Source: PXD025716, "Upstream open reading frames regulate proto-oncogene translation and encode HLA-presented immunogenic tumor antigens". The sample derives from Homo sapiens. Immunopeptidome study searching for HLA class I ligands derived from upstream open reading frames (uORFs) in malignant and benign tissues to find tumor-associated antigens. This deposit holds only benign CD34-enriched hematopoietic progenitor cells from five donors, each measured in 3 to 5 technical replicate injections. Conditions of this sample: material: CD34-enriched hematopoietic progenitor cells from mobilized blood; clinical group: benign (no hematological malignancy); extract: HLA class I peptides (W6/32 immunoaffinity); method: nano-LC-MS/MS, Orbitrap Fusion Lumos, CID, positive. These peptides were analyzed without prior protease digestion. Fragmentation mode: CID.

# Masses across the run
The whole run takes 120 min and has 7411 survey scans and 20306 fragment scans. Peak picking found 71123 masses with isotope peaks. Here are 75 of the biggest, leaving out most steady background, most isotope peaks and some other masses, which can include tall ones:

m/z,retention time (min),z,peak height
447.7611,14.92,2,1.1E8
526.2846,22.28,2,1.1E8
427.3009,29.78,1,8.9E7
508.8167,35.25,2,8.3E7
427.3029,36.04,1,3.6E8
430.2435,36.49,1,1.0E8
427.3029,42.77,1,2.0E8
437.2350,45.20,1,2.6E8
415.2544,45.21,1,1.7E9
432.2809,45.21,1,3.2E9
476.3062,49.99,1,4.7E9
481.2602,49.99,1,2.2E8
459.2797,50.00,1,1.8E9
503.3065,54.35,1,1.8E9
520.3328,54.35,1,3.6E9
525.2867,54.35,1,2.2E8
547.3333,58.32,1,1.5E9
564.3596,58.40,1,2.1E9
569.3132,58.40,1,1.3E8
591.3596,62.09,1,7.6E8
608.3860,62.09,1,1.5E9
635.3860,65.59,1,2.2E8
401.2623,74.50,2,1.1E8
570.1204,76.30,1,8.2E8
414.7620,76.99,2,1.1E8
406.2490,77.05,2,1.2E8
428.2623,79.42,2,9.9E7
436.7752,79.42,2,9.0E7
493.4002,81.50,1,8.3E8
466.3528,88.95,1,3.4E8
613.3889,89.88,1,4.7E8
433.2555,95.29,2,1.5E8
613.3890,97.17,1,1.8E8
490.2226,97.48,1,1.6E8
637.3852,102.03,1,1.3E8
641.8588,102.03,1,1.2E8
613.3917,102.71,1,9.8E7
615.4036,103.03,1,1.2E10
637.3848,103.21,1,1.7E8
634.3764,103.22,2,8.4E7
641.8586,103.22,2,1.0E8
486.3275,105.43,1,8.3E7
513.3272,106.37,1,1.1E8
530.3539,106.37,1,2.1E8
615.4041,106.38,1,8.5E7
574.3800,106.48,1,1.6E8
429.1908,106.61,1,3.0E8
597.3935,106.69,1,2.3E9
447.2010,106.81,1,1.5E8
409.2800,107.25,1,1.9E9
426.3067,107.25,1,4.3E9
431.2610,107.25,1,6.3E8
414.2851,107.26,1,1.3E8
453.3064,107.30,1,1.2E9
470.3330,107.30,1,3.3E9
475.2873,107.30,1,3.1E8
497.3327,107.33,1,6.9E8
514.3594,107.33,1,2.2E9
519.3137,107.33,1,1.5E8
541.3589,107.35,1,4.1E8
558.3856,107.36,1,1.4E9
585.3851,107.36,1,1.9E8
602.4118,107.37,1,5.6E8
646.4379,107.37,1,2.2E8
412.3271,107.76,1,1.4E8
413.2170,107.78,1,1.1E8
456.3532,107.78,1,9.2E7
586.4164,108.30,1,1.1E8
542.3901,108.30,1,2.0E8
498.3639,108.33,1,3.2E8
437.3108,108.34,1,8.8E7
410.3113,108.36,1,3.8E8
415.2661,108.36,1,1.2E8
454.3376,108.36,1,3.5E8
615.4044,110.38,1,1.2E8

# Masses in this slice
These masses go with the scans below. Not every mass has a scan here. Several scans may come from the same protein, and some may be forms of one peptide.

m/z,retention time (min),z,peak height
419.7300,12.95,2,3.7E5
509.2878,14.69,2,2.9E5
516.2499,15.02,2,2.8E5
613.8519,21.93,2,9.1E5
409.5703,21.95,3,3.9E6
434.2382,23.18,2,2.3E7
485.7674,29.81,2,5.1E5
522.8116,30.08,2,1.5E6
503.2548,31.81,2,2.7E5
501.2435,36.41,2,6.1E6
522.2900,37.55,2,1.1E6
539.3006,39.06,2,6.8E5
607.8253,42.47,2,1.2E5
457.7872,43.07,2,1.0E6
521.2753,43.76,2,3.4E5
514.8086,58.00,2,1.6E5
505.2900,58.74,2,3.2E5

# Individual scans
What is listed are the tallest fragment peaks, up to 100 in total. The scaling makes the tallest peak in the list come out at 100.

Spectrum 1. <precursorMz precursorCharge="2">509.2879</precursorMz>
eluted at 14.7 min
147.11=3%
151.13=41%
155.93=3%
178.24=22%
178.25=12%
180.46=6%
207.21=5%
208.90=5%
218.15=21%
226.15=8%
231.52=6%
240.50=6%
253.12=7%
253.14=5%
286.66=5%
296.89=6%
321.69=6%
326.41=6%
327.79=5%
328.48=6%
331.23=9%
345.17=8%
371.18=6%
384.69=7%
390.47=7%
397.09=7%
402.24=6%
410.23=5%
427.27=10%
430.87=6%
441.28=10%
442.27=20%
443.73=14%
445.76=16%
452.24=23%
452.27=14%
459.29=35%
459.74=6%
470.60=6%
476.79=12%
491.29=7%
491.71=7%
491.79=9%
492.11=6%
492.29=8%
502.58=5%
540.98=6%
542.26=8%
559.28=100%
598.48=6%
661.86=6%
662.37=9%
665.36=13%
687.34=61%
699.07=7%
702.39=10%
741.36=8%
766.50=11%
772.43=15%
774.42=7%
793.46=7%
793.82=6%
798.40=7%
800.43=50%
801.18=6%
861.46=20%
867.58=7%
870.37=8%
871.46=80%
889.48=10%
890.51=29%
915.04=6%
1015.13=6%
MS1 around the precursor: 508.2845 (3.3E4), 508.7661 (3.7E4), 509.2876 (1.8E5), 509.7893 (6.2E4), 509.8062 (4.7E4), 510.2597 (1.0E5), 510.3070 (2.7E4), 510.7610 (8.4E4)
Peak identities: 147.11 is y1 | 218.15 is y2 | 331.23 is y3 | 459.29 is y4 | 861.46 is y8 | 559.28 is b5 | 687.34 is b6 | 800.43 is b7 | 871.46 is b8 | 441.28 is y4-H2O | 442.27 is y4-NH3 | 542.26 is b5-NH3 | 772.43 is a7
Best candidate: RLSSDQIAK
Reliability: 99%
Source protein: Phosphatidate phosphatase LPIN2 (LPIN2, Q92539)

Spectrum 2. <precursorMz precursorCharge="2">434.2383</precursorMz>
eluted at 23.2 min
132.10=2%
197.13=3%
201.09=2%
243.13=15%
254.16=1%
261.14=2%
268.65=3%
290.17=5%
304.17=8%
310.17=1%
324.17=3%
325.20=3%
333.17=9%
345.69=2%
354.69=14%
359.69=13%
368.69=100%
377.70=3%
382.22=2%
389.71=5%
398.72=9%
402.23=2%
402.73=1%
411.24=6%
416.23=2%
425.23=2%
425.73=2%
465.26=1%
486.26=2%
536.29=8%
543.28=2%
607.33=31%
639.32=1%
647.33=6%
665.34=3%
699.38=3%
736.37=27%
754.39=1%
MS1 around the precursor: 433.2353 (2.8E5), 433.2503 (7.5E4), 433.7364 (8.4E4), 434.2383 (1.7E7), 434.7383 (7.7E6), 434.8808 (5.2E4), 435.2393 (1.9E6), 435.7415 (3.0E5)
Peak identities: 132.10 is y1 | 261.14 is y2 | 486.26 is y5 | 543.28 is y6 | 699.38 is y7 | 398.72 is y8(2+) | 325.20 is b3 | 382.22 is b4 | 536.29 is b6 | 268.65 is b6(2+) | 607.33 is b7 | 304.17 is b7(2+) | 736.37 is b8 | 368.69 is b8(2+) | 243.13 is y2-H2O | 389.71 is y8-H2O(2+) | 359.69 is b8-H2O(2+) | 425.23 is parent-H2O(2+) | 201.09 is internal AE | 254.16 is internal PR | 465.26 is internal PRGPG
Best candidate: APRGPGAEL
Reliability: 99%
Source protein: Signal-induced proliferation-associated protein 1 (SIPA1, Q96FS4)

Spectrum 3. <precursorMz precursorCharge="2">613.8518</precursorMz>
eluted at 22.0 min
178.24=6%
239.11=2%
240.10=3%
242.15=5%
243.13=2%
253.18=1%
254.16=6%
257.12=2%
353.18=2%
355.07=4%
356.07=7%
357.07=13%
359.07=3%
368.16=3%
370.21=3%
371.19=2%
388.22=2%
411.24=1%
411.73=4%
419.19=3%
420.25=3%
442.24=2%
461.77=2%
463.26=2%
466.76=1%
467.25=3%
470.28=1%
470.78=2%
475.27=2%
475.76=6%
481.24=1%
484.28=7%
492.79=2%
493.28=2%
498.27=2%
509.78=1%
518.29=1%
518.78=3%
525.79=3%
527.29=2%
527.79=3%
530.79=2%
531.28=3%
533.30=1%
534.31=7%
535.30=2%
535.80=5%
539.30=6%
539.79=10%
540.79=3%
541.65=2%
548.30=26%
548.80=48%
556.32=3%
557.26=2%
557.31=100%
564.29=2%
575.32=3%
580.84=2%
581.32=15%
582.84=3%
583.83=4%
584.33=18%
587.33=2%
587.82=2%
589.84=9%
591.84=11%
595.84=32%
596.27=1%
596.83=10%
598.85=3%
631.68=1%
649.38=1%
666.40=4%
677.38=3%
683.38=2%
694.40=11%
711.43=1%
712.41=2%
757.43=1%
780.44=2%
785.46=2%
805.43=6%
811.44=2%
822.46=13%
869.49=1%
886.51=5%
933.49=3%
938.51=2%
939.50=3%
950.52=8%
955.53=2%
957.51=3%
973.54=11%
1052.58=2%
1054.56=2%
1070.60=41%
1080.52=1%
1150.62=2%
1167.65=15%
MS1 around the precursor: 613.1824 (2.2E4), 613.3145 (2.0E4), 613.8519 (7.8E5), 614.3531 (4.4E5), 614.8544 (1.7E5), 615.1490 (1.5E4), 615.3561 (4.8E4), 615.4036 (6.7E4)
Peak identities: 388.22 is y3 | 785.46 is y6 | 886.51 is y7 | 973.54 is y8 | 1070.60 is y9 | 535.80 is y9(2+) | 254.16 is b2 | 442.24 is b4 | 711.43 is b6 | 420.25 is b7(2+) | 484.28 is b8(2+) | 548.30 is b9(2+) | 242.15 is y2-H2O | 243.13 is y2-NH3 | 370.21 is y3-H2O | 371.19 is y3-NH3 | 498.27 is y4-H2O | 955.53 is y8-H2O | 1052.58 is y9-H2O | 527.29 is y9-NH3(2+) | 581.32 is b5-NH3 | 694.40 is b6-NH3 | 822.46 is b7-NH3 | 411.24 is b7-H2O(2+) | 411.73 is b7-NH3(2+) | 950.52 is b8-NH3 | 475.27 is b8-H2O(2+) | 475.76 is b8-NH3(2+) | 539.30 is b9-H2O(2+) | 539.79 is b9-NH3(2+)
Best candidate: RPSTRIQQQL
Reliability: 99%
Source protein: NF-kappa-B inhibitor alpha (NFKBIA, P25963)

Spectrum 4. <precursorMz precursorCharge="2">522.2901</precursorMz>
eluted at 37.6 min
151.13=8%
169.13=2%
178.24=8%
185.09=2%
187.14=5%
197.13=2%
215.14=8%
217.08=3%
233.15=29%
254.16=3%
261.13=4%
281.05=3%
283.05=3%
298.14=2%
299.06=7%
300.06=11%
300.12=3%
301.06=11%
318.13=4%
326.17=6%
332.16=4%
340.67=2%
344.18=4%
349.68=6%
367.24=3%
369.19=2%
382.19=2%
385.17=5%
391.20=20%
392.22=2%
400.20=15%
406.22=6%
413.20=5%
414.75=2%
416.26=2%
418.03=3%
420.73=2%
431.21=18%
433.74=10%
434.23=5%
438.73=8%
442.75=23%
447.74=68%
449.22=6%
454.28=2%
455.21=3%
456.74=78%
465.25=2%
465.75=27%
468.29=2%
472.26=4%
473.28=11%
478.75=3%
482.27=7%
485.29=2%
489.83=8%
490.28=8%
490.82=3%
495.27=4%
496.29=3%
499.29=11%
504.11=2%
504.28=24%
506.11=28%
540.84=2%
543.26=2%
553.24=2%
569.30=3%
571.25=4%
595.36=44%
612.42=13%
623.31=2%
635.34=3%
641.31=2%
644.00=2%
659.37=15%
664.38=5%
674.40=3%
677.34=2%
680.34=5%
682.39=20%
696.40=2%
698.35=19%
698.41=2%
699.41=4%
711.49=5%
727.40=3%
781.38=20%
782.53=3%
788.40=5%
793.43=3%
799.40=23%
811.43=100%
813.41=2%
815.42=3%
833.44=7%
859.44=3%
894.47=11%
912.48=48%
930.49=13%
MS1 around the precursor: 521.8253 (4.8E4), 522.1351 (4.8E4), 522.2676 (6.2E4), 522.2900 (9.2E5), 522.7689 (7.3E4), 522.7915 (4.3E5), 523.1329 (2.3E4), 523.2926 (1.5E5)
Peak identities: 233.15 is y2 | 449.22 is y4 | 677.34 is y6 | 833.44 is y7 | 930.49 is y8 | 465.75 is y8(2+) | 367.24 is b3 | 496.29 is b4 | 595.36 is b5 | 682.39 is b6 | 811.43 is b7 | 406.22 is b7(2+) | 912.48 is b8 | 456.74 is b8(2+) | 215.14 is y2-H2O | 344.18 is y3-H2O | 431.21 is y4-H2O | 815.42 is y7-H2O | 664.38 is b6-H2O | 793.43 is b7-H2O | 894.47 is b8-H2O | 447.74 is b8-H2O(2+) | 468.29 is a4 | 217.08 is internal SE | 254.16 is internal PR | 300.12 is internal SET-H2O | 318.13 is internal SET | 482.27 is internal PREV | 569.30 is internal PREVS | 698.35 is internal PREVSE
Best candidate: IPREVSETL
Reliability: 99%
Source protein: SH2 domain-containing protein 3C (SH2D3C, Q8N5H7)

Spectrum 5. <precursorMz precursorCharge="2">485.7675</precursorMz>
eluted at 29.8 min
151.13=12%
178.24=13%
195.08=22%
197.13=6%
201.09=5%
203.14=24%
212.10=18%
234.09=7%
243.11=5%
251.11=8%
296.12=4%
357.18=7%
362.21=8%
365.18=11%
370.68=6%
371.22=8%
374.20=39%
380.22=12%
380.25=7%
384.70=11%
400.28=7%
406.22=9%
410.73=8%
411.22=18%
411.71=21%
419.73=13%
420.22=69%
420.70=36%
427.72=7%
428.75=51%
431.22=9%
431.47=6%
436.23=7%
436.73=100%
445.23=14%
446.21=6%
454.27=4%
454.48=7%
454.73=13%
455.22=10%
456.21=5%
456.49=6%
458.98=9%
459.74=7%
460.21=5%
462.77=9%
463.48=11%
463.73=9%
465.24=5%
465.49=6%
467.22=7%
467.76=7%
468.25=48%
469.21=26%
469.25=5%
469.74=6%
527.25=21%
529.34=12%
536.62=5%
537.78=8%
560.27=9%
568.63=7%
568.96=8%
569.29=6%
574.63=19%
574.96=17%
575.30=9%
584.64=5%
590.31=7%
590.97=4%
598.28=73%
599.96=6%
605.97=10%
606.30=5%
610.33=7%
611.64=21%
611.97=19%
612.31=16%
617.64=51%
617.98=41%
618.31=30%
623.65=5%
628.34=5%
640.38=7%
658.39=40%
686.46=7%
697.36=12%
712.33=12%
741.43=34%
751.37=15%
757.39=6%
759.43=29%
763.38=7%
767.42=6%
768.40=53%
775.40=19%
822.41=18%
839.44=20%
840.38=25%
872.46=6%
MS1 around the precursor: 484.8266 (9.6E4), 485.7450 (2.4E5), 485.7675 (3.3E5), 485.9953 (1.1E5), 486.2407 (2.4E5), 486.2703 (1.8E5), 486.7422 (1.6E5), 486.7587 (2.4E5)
Peak identities: 203.14 is y2 | 529.34 is y5 | 658.39 is y6 | 759.43 is y7 | 380.22 is y7(2+) | 428.75 is y8(2+) | 212.10 is b2 | 697.36 is b6 | 768.40 is b7 | 384.70 is b7(2+) | 839.44 is b8 | 420.22 is b8(2+) | 640.38 is y6-H2O | 741.43 is y7-H2O | 371.22 is y7-H2O(2+) | 195.08 is b2-NH3 | 296.12 is b3-NH3 | 751.37 is b7-NH3 | 822.41 is b8-NH3 | 411.22 is b8-H2O(2+) | 411.71 is b8-NH3(2+)
Best candidate: NPTERVAAL
Reliability: 99%
Source protein: Uncharacterized protein KIAA2013 (KIAA2013, Q8IYS2)

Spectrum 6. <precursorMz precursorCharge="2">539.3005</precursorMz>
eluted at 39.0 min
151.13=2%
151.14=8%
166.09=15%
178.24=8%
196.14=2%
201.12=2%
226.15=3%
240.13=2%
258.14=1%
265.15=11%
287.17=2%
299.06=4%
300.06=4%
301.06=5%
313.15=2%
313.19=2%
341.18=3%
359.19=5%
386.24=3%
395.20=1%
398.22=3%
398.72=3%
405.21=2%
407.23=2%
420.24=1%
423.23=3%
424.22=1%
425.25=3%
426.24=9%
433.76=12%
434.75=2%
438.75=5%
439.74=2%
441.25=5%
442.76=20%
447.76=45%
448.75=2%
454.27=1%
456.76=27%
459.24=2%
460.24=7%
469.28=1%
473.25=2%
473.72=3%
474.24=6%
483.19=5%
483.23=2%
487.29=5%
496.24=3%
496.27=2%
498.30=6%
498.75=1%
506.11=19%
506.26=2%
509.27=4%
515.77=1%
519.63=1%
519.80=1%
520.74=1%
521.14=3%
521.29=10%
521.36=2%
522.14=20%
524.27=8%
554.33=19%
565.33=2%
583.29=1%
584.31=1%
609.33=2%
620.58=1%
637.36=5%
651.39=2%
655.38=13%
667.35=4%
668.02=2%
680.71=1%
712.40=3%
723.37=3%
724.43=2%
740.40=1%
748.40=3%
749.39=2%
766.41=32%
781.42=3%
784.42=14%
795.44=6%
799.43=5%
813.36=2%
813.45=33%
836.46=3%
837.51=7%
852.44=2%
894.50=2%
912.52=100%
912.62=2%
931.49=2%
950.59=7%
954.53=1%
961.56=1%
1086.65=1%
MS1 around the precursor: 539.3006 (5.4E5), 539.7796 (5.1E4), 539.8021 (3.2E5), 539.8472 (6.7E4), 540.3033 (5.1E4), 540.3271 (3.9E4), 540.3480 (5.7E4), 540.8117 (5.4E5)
Peak identities: 166.09 is y1 | 265.15 is y2 | 423.23 is y4 | 524.27 is y5 | 637.36 is y6 | 852.44 is y8 | 226.15 is b2 | 313.19 is b3 | 441.25 is b4 | 554.33 is b5 | 655.38 is b6 | 712.40 is b7 | 813.45 is b8 | 407.23 is b8(2+) | 912.52 is b9 | 456.76 is b9(2+) | 405.21 is y4-H2O | 506.26 is y5-H2O | 931.49 is y9-H2O | 424.22 is b4-NH3 | 795.44 is b8-H2O | 398.22 is b8-H2O(2+) | 894.50 is b9-H2O | 447.76 is b9-H2O(2+) | 201.12 is internal TV | 240.13 is internal GTV-H2O | 258.14 is internal GTV | 313.15 is internal PSQ | 359.19 is internal TGTV | 426.24 is internal PSQI | 584.31 is internal PSQITG
Best candidate: KPSQITGTVF
Reliability: 99%
Source protein: Formin-like protein 1 (FMNL1, O95466)

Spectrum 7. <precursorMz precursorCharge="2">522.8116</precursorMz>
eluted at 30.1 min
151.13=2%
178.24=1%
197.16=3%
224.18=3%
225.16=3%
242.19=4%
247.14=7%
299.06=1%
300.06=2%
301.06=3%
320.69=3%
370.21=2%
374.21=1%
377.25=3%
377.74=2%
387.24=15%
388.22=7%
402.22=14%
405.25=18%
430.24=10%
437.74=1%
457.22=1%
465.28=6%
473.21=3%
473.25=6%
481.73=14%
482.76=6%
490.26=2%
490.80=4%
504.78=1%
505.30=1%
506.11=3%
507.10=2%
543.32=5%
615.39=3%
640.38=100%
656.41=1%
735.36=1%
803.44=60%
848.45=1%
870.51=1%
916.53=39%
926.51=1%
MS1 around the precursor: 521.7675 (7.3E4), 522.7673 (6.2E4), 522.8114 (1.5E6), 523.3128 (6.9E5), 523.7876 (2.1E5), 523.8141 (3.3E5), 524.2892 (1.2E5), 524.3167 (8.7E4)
Peak identities: 430.24 is y4 | 543.32 is y5 | 640.38 is y6 | 320.69 is y6(2+) | 803.44 is y7 | 402.22 is y7(2+) | 916.53 is y8 | 242.19 is b2 | 405.25 is b3 | 615.39 is b5 | 870.51 is b8 | 224.18 is b2-H2O | 225.16 is b2-NH3 | 387.24 is b3-H2O | 388.22 is b3-NH3 | 377.25 is a3 | 374.21 is internal LYP
Best candidate: KLYPLPSAR
Reliability: 95%
Source protein: DnaJ homolog subfamily B member 14 (DNAJB14, Q8TBM8)

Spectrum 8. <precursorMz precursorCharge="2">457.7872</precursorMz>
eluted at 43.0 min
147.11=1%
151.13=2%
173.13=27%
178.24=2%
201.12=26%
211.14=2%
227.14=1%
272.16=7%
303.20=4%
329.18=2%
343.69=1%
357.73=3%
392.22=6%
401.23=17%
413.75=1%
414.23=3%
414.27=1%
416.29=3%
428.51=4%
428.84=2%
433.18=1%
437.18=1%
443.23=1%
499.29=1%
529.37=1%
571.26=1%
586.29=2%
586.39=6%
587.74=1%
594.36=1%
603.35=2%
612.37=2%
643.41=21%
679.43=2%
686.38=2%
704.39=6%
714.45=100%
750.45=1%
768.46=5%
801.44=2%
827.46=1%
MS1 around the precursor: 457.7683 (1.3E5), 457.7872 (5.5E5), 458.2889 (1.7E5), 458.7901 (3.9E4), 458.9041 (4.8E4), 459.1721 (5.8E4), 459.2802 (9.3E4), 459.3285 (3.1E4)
Peak identities: 147.11 is y1 | 303.20 is y3 | 416.29 is y4 | 529.37 is y5 | 586.39 is y6 | 643.41 is y7 | 714.45 is y8 | 357.73 is y8(2+) | 414.27 is y9(2+) | 201.12 is b2 | 272.16 is b3 | 329.18 is b4 | 499.29 is b6 | 612.37 is b7 | 768.46 is b9 | 594.36 is b7-H2O | 750.45 is b9-H2O | 173.13 is a2
Best candidate: SLAGGIIGVK
Reliability: 99%
Source protein: Heterogeneous nuclear ribonucleoprotein K (HNRNPK, P61978)

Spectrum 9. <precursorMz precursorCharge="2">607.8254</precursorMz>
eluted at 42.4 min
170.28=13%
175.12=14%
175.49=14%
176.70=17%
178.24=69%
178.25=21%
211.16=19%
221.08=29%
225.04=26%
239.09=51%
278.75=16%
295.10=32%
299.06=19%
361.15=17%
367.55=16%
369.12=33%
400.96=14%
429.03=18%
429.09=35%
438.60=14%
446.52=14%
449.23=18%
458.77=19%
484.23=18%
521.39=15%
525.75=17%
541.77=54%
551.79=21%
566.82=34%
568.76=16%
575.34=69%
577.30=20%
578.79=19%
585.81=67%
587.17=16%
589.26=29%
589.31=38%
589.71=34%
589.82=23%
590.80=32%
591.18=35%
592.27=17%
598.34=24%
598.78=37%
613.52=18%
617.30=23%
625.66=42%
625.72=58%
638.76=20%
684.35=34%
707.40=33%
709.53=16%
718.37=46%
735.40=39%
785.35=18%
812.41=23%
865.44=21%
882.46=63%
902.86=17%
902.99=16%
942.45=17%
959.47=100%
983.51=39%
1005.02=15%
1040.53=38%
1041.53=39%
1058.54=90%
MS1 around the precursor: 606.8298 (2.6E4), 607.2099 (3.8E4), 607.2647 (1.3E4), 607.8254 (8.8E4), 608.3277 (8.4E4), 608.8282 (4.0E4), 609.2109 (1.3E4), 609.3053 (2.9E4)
Peak identities: 175.12 is y1 | 684.35 is y6 | 812.41 is y7 | 959.47 is y8 | 1058.54 is y9 | 735.40 is b6 | 882.46 is b7 | 983.51 is b8 | 1040.53 is b9 | 942.45 is y8-NH3 | 718.37 is b6-NH3 | 865.44 is b7-NH3 | 707.40 is a6 | 1041.53 is b9 M+1
Best candidate: RVFQGFFTGR
Reliability: 99%
Source protein: Kinesin-like protein KIF20A (KIF20A, O95235)

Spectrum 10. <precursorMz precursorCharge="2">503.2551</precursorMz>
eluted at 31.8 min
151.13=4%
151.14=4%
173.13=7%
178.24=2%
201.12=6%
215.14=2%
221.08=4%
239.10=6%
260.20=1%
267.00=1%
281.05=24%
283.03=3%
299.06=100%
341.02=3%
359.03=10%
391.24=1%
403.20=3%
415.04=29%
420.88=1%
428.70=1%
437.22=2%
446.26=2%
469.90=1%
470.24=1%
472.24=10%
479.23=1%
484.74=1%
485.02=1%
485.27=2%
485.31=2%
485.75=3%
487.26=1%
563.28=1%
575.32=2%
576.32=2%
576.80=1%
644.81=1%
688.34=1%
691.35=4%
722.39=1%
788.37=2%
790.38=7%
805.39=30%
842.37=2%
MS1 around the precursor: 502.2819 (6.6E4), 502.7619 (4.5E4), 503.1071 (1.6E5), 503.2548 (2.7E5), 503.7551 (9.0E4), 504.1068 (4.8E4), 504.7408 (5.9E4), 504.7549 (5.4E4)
Peak identities: 260.20 is y2 | 391.24 is y3 | 576.32 is y5 | 691.35 is y6 | 805.39 is y7 | 403.20 is y7(2+) | 201.12 is b2 | 842.37 is b8-NH3 | 173.13 is a2
Best candidate: SLNDANMLK
Reliability: 99%
Source protein: Unconventional myosin-Vc (MYO5C, Q9NQX4)

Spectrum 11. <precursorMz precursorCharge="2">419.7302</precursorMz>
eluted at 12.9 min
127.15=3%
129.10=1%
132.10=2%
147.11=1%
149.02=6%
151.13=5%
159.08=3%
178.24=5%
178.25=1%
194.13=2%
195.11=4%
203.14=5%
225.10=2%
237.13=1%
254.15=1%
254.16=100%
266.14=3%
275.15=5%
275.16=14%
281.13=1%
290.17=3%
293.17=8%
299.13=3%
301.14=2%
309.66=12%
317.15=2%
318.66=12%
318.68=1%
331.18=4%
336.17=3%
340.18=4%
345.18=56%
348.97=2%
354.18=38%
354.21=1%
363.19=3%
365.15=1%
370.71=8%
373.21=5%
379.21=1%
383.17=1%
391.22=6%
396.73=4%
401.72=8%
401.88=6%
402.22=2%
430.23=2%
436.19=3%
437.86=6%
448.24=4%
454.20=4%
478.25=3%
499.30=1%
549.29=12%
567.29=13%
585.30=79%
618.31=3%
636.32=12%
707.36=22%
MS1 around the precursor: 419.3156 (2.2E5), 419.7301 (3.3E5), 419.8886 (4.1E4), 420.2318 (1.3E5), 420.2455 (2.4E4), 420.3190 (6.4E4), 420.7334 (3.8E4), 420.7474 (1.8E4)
Peak identities: 132.10 is y1 | 203.14 is y2 | 290.17 is y3 | 448.24 is y5 | 585.30 is y6 | 254.16 is b2 | 391.22 is b3 | 478.25 is b4 | 549.29 is b5 | 275.15 is b5(2+) | 636.32 is b6 | 318.66 is b6(2+) | 707.36 is b7 | 354.18 is b7(2+) | 430.23 is y5-H2O | 567.29 is y6-H2O | 237.13 is b2-NH3 | 373.21 is b3-H2O | 266.14 is b5-H2O(2+) | 618.31 is b6-H2O | 309.66 is b6-H2O(2+) | 345.18 is b7-H2O(2+) | 159.08 is internal SA | 225.10 is internal HS | 317.15 is internal SASA | 383.17 is internal HSAS
Best candidate: RPHSASAL
Reliability: 98%
Source protein: Thrombopoietin receptor (MPL, P40238)

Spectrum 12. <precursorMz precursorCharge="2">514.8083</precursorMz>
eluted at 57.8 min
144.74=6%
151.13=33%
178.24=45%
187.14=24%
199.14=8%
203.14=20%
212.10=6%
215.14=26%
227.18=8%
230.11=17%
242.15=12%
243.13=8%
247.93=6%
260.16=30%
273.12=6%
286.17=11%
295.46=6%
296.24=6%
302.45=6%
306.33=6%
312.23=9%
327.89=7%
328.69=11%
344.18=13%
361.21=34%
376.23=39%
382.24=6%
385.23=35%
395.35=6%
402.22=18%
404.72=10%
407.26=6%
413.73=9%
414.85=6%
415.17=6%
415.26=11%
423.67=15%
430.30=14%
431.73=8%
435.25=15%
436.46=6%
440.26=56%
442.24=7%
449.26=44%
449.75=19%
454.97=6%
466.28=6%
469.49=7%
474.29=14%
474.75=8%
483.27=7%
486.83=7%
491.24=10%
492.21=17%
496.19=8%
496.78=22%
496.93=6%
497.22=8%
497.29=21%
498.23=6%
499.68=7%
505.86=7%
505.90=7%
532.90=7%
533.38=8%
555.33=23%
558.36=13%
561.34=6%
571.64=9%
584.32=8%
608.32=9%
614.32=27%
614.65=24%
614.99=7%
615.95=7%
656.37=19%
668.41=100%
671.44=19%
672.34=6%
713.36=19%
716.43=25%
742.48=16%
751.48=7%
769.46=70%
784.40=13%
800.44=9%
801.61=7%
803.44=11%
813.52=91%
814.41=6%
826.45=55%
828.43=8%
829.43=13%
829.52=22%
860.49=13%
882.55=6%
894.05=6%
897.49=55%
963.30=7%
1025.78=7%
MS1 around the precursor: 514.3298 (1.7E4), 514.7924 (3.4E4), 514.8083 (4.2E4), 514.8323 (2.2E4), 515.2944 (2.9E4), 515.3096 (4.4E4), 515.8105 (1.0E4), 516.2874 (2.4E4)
Peak identities: 260.16 is y2 | 361.21 is y3 | 474.29 is y4 | 442.24 is b4 | 555.33 is b5 | 668.41 is b6 | 769.46 is b7 | 385.23 is b7(2+) | 449.26 is b8(2+) | 242.15 is y2-H2O | 243.13 is y2-NH3 | 344.18 is y3-NH3 | 376.23 is b7-H2O(2+) | 440.26 is b8-H2O(2+)
Best candidate: RVADILTQL
Reliability: 85%
Runners-up: anything else (prob. 15%)

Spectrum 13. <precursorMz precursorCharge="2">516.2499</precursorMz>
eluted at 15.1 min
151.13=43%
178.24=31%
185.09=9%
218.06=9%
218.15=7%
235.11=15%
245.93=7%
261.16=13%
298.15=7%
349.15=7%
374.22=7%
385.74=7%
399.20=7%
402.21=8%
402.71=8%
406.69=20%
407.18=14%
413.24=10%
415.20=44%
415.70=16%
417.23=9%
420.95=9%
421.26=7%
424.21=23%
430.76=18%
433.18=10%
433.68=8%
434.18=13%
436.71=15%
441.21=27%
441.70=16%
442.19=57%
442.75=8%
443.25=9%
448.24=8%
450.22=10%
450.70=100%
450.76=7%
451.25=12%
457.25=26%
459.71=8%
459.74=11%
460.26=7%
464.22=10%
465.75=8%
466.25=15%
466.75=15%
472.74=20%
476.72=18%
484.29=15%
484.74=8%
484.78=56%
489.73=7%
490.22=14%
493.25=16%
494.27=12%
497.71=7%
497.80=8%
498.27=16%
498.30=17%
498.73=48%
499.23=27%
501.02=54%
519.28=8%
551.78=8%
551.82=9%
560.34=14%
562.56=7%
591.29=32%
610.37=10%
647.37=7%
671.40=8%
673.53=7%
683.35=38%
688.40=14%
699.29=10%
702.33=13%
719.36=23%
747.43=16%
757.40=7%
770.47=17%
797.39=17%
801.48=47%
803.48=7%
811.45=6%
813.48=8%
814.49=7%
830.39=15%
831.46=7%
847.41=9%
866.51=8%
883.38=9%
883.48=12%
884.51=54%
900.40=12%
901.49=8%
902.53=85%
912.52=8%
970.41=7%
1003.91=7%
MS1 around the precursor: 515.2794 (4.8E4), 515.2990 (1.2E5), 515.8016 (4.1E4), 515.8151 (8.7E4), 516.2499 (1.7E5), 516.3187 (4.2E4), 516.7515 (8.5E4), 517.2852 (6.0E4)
Peak identities: 235.11 is y2 | 349.15 is y3 | 591.29 is y5 | 719.36 is y6 | 847.41 is y7 | 424.21 is y7(2+) | 472.74 is y8(2+) | 185.09 is b2 | 441.21 is b4 | 683.35 is b6 | 797.39 is b7 | 399.20 is b7(2+) | 900.40 is b8 | 450.70 is b8(2+) | 702.33 is y6-NH3 | 830.39 is y7-NH3 | 415.70 is y7-NH3(2+) | 464.22 is y8-NH3(2+) | 883.38 is b8-NH3 | 441.70 is b8-H2O(2+) | 442.19 is b8-NH3(2+)
Best candidate: SPQQNKNCL
Reliability: 99%
Source protein: Unconventional myosin-Vc (MYO5C, Q9NQX4)

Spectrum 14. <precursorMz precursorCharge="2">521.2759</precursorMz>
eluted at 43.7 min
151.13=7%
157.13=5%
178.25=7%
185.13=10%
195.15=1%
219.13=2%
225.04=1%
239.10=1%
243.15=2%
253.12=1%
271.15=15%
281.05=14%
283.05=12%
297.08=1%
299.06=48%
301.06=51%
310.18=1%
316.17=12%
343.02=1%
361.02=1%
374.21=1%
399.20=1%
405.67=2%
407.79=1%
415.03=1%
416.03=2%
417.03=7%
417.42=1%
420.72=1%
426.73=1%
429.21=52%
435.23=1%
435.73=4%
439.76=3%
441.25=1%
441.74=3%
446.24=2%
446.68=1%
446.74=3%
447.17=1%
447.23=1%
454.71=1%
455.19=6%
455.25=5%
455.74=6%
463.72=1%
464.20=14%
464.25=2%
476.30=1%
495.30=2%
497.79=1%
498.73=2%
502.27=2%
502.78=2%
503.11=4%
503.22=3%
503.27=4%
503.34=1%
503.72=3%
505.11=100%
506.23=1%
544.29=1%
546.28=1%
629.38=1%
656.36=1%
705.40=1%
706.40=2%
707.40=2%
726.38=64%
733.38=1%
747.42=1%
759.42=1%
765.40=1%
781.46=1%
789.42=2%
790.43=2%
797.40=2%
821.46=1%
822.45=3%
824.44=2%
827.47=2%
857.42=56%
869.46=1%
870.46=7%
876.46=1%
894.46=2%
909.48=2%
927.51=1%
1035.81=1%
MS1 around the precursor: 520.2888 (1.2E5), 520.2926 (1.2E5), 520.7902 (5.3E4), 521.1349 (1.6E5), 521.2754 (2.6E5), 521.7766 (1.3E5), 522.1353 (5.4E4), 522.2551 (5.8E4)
Peak identities: nothing assigned
Best candidate: no peptide assigned

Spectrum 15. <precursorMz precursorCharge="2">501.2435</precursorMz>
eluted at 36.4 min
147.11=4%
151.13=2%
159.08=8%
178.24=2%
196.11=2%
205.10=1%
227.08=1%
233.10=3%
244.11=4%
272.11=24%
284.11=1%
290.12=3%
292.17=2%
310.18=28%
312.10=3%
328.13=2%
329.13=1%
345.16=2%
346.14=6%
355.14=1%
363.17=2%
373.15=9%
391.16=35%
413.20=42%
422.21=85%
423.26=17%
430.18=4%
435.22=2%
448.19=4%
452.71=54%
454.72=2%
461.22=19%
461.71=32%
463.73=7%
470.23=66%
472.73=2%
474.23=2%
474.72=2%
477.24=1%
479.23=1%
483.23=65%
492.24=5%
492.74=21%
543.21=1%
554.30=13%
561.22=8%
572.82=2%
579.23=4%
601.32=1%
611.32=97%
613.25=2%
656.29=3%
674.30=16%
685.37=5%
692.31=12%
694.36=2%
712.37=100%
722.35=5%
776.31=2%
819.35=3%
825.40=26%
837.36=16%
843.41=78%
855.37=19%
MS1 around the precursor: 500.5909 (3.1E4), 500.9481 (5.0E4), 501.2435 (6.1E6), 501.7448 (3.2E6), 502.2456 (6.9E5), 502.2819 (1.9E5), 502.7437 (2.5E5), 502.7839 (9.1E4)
Peak identities: 147.11 is y1 | 310.18 is y2 | 423.26 is y3 | 554.30 is y4 | 611.32 is y5 | 712.37 is y6 | 843.41 is y7 | 422.21 is y7(2+) | 472.73 is y8(2+) | 159.08 is b2 | 290.12 is b3 | 391.16 is b4 | 448.19 is b5 | 579.23 is b6 | 692.31 is b7 | 855.37 is b8 | 292.17 is y2-H2O | 694.36 is y6-H2O | 825.40 is y7-H2O | 413.20 is y7-H2O(2+) | 463.73 is y8-H2O(2+) | 272.11 is b3-H2O | 373.15 is b4-H2O | 430.18 is b5-H2O | 561.22 is b6-H2O | 674.30 is b7-H2O | 837.36 is b8-H2O | 363.17 is a4 | 492.24 is parent-H2O(2+) | 205.10 is internal TM-CO | 233.10 is internal TM
Best candidate: GTMTGMLYK
Reliability: 99%
Source protein: Mitochondrial import inner membrane translocase subunit Tim23B (TIMM23B, Q5SRD1) (or a close relative)

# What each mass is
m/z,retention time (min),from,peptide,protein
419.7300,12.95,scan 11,RPHSASAL,MPL
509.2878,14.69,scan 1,RLSSDQIAK,LPIN2
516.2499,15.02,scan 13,SPQQNKNCL,MYO5C
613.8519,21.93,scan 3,RPSTRIQQQL,NFKBIA
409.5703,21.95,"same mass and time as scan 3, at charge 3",RPSTRIQQQL,NFKBIA
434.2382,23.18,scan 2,APRGPGAEL,SIPA1
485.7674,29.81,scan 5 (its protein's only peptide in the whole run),NPTERVAAL,KIAA2013 (rests on one peptide)
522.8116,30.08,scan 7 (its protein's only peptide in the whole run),KLYPLPSAR,DNAJB14 (rests on one peptide)
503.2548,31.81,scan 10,SLNDANMLK,MYO5C
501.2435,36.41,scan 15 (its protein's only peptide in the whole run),GTMTGMLYK,TIMM23B (or a close relative) (rests on one peptide)
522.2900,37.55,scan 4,IPREVSETL,SH2D3C
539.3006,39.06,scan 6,KPSQITGTVF,FMNL1
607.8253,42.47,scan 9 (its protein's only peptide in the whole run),RVFQGFFTGR,KIF20A (rests on one peptide)
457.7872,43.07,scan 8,SLAGGIIGVK,HNRNPK
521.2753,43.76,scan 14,not assigned,-
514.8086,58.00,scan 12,RVADILTQL,-
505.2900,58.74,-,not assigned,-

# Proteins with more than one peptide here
- Scans 10 and 13: 2 peptides of Unconventional myosin-Vc (MYO5C, Q9NQX4). These scans cover residues 1409-1417 and 1469-1477 of its 1742 residues.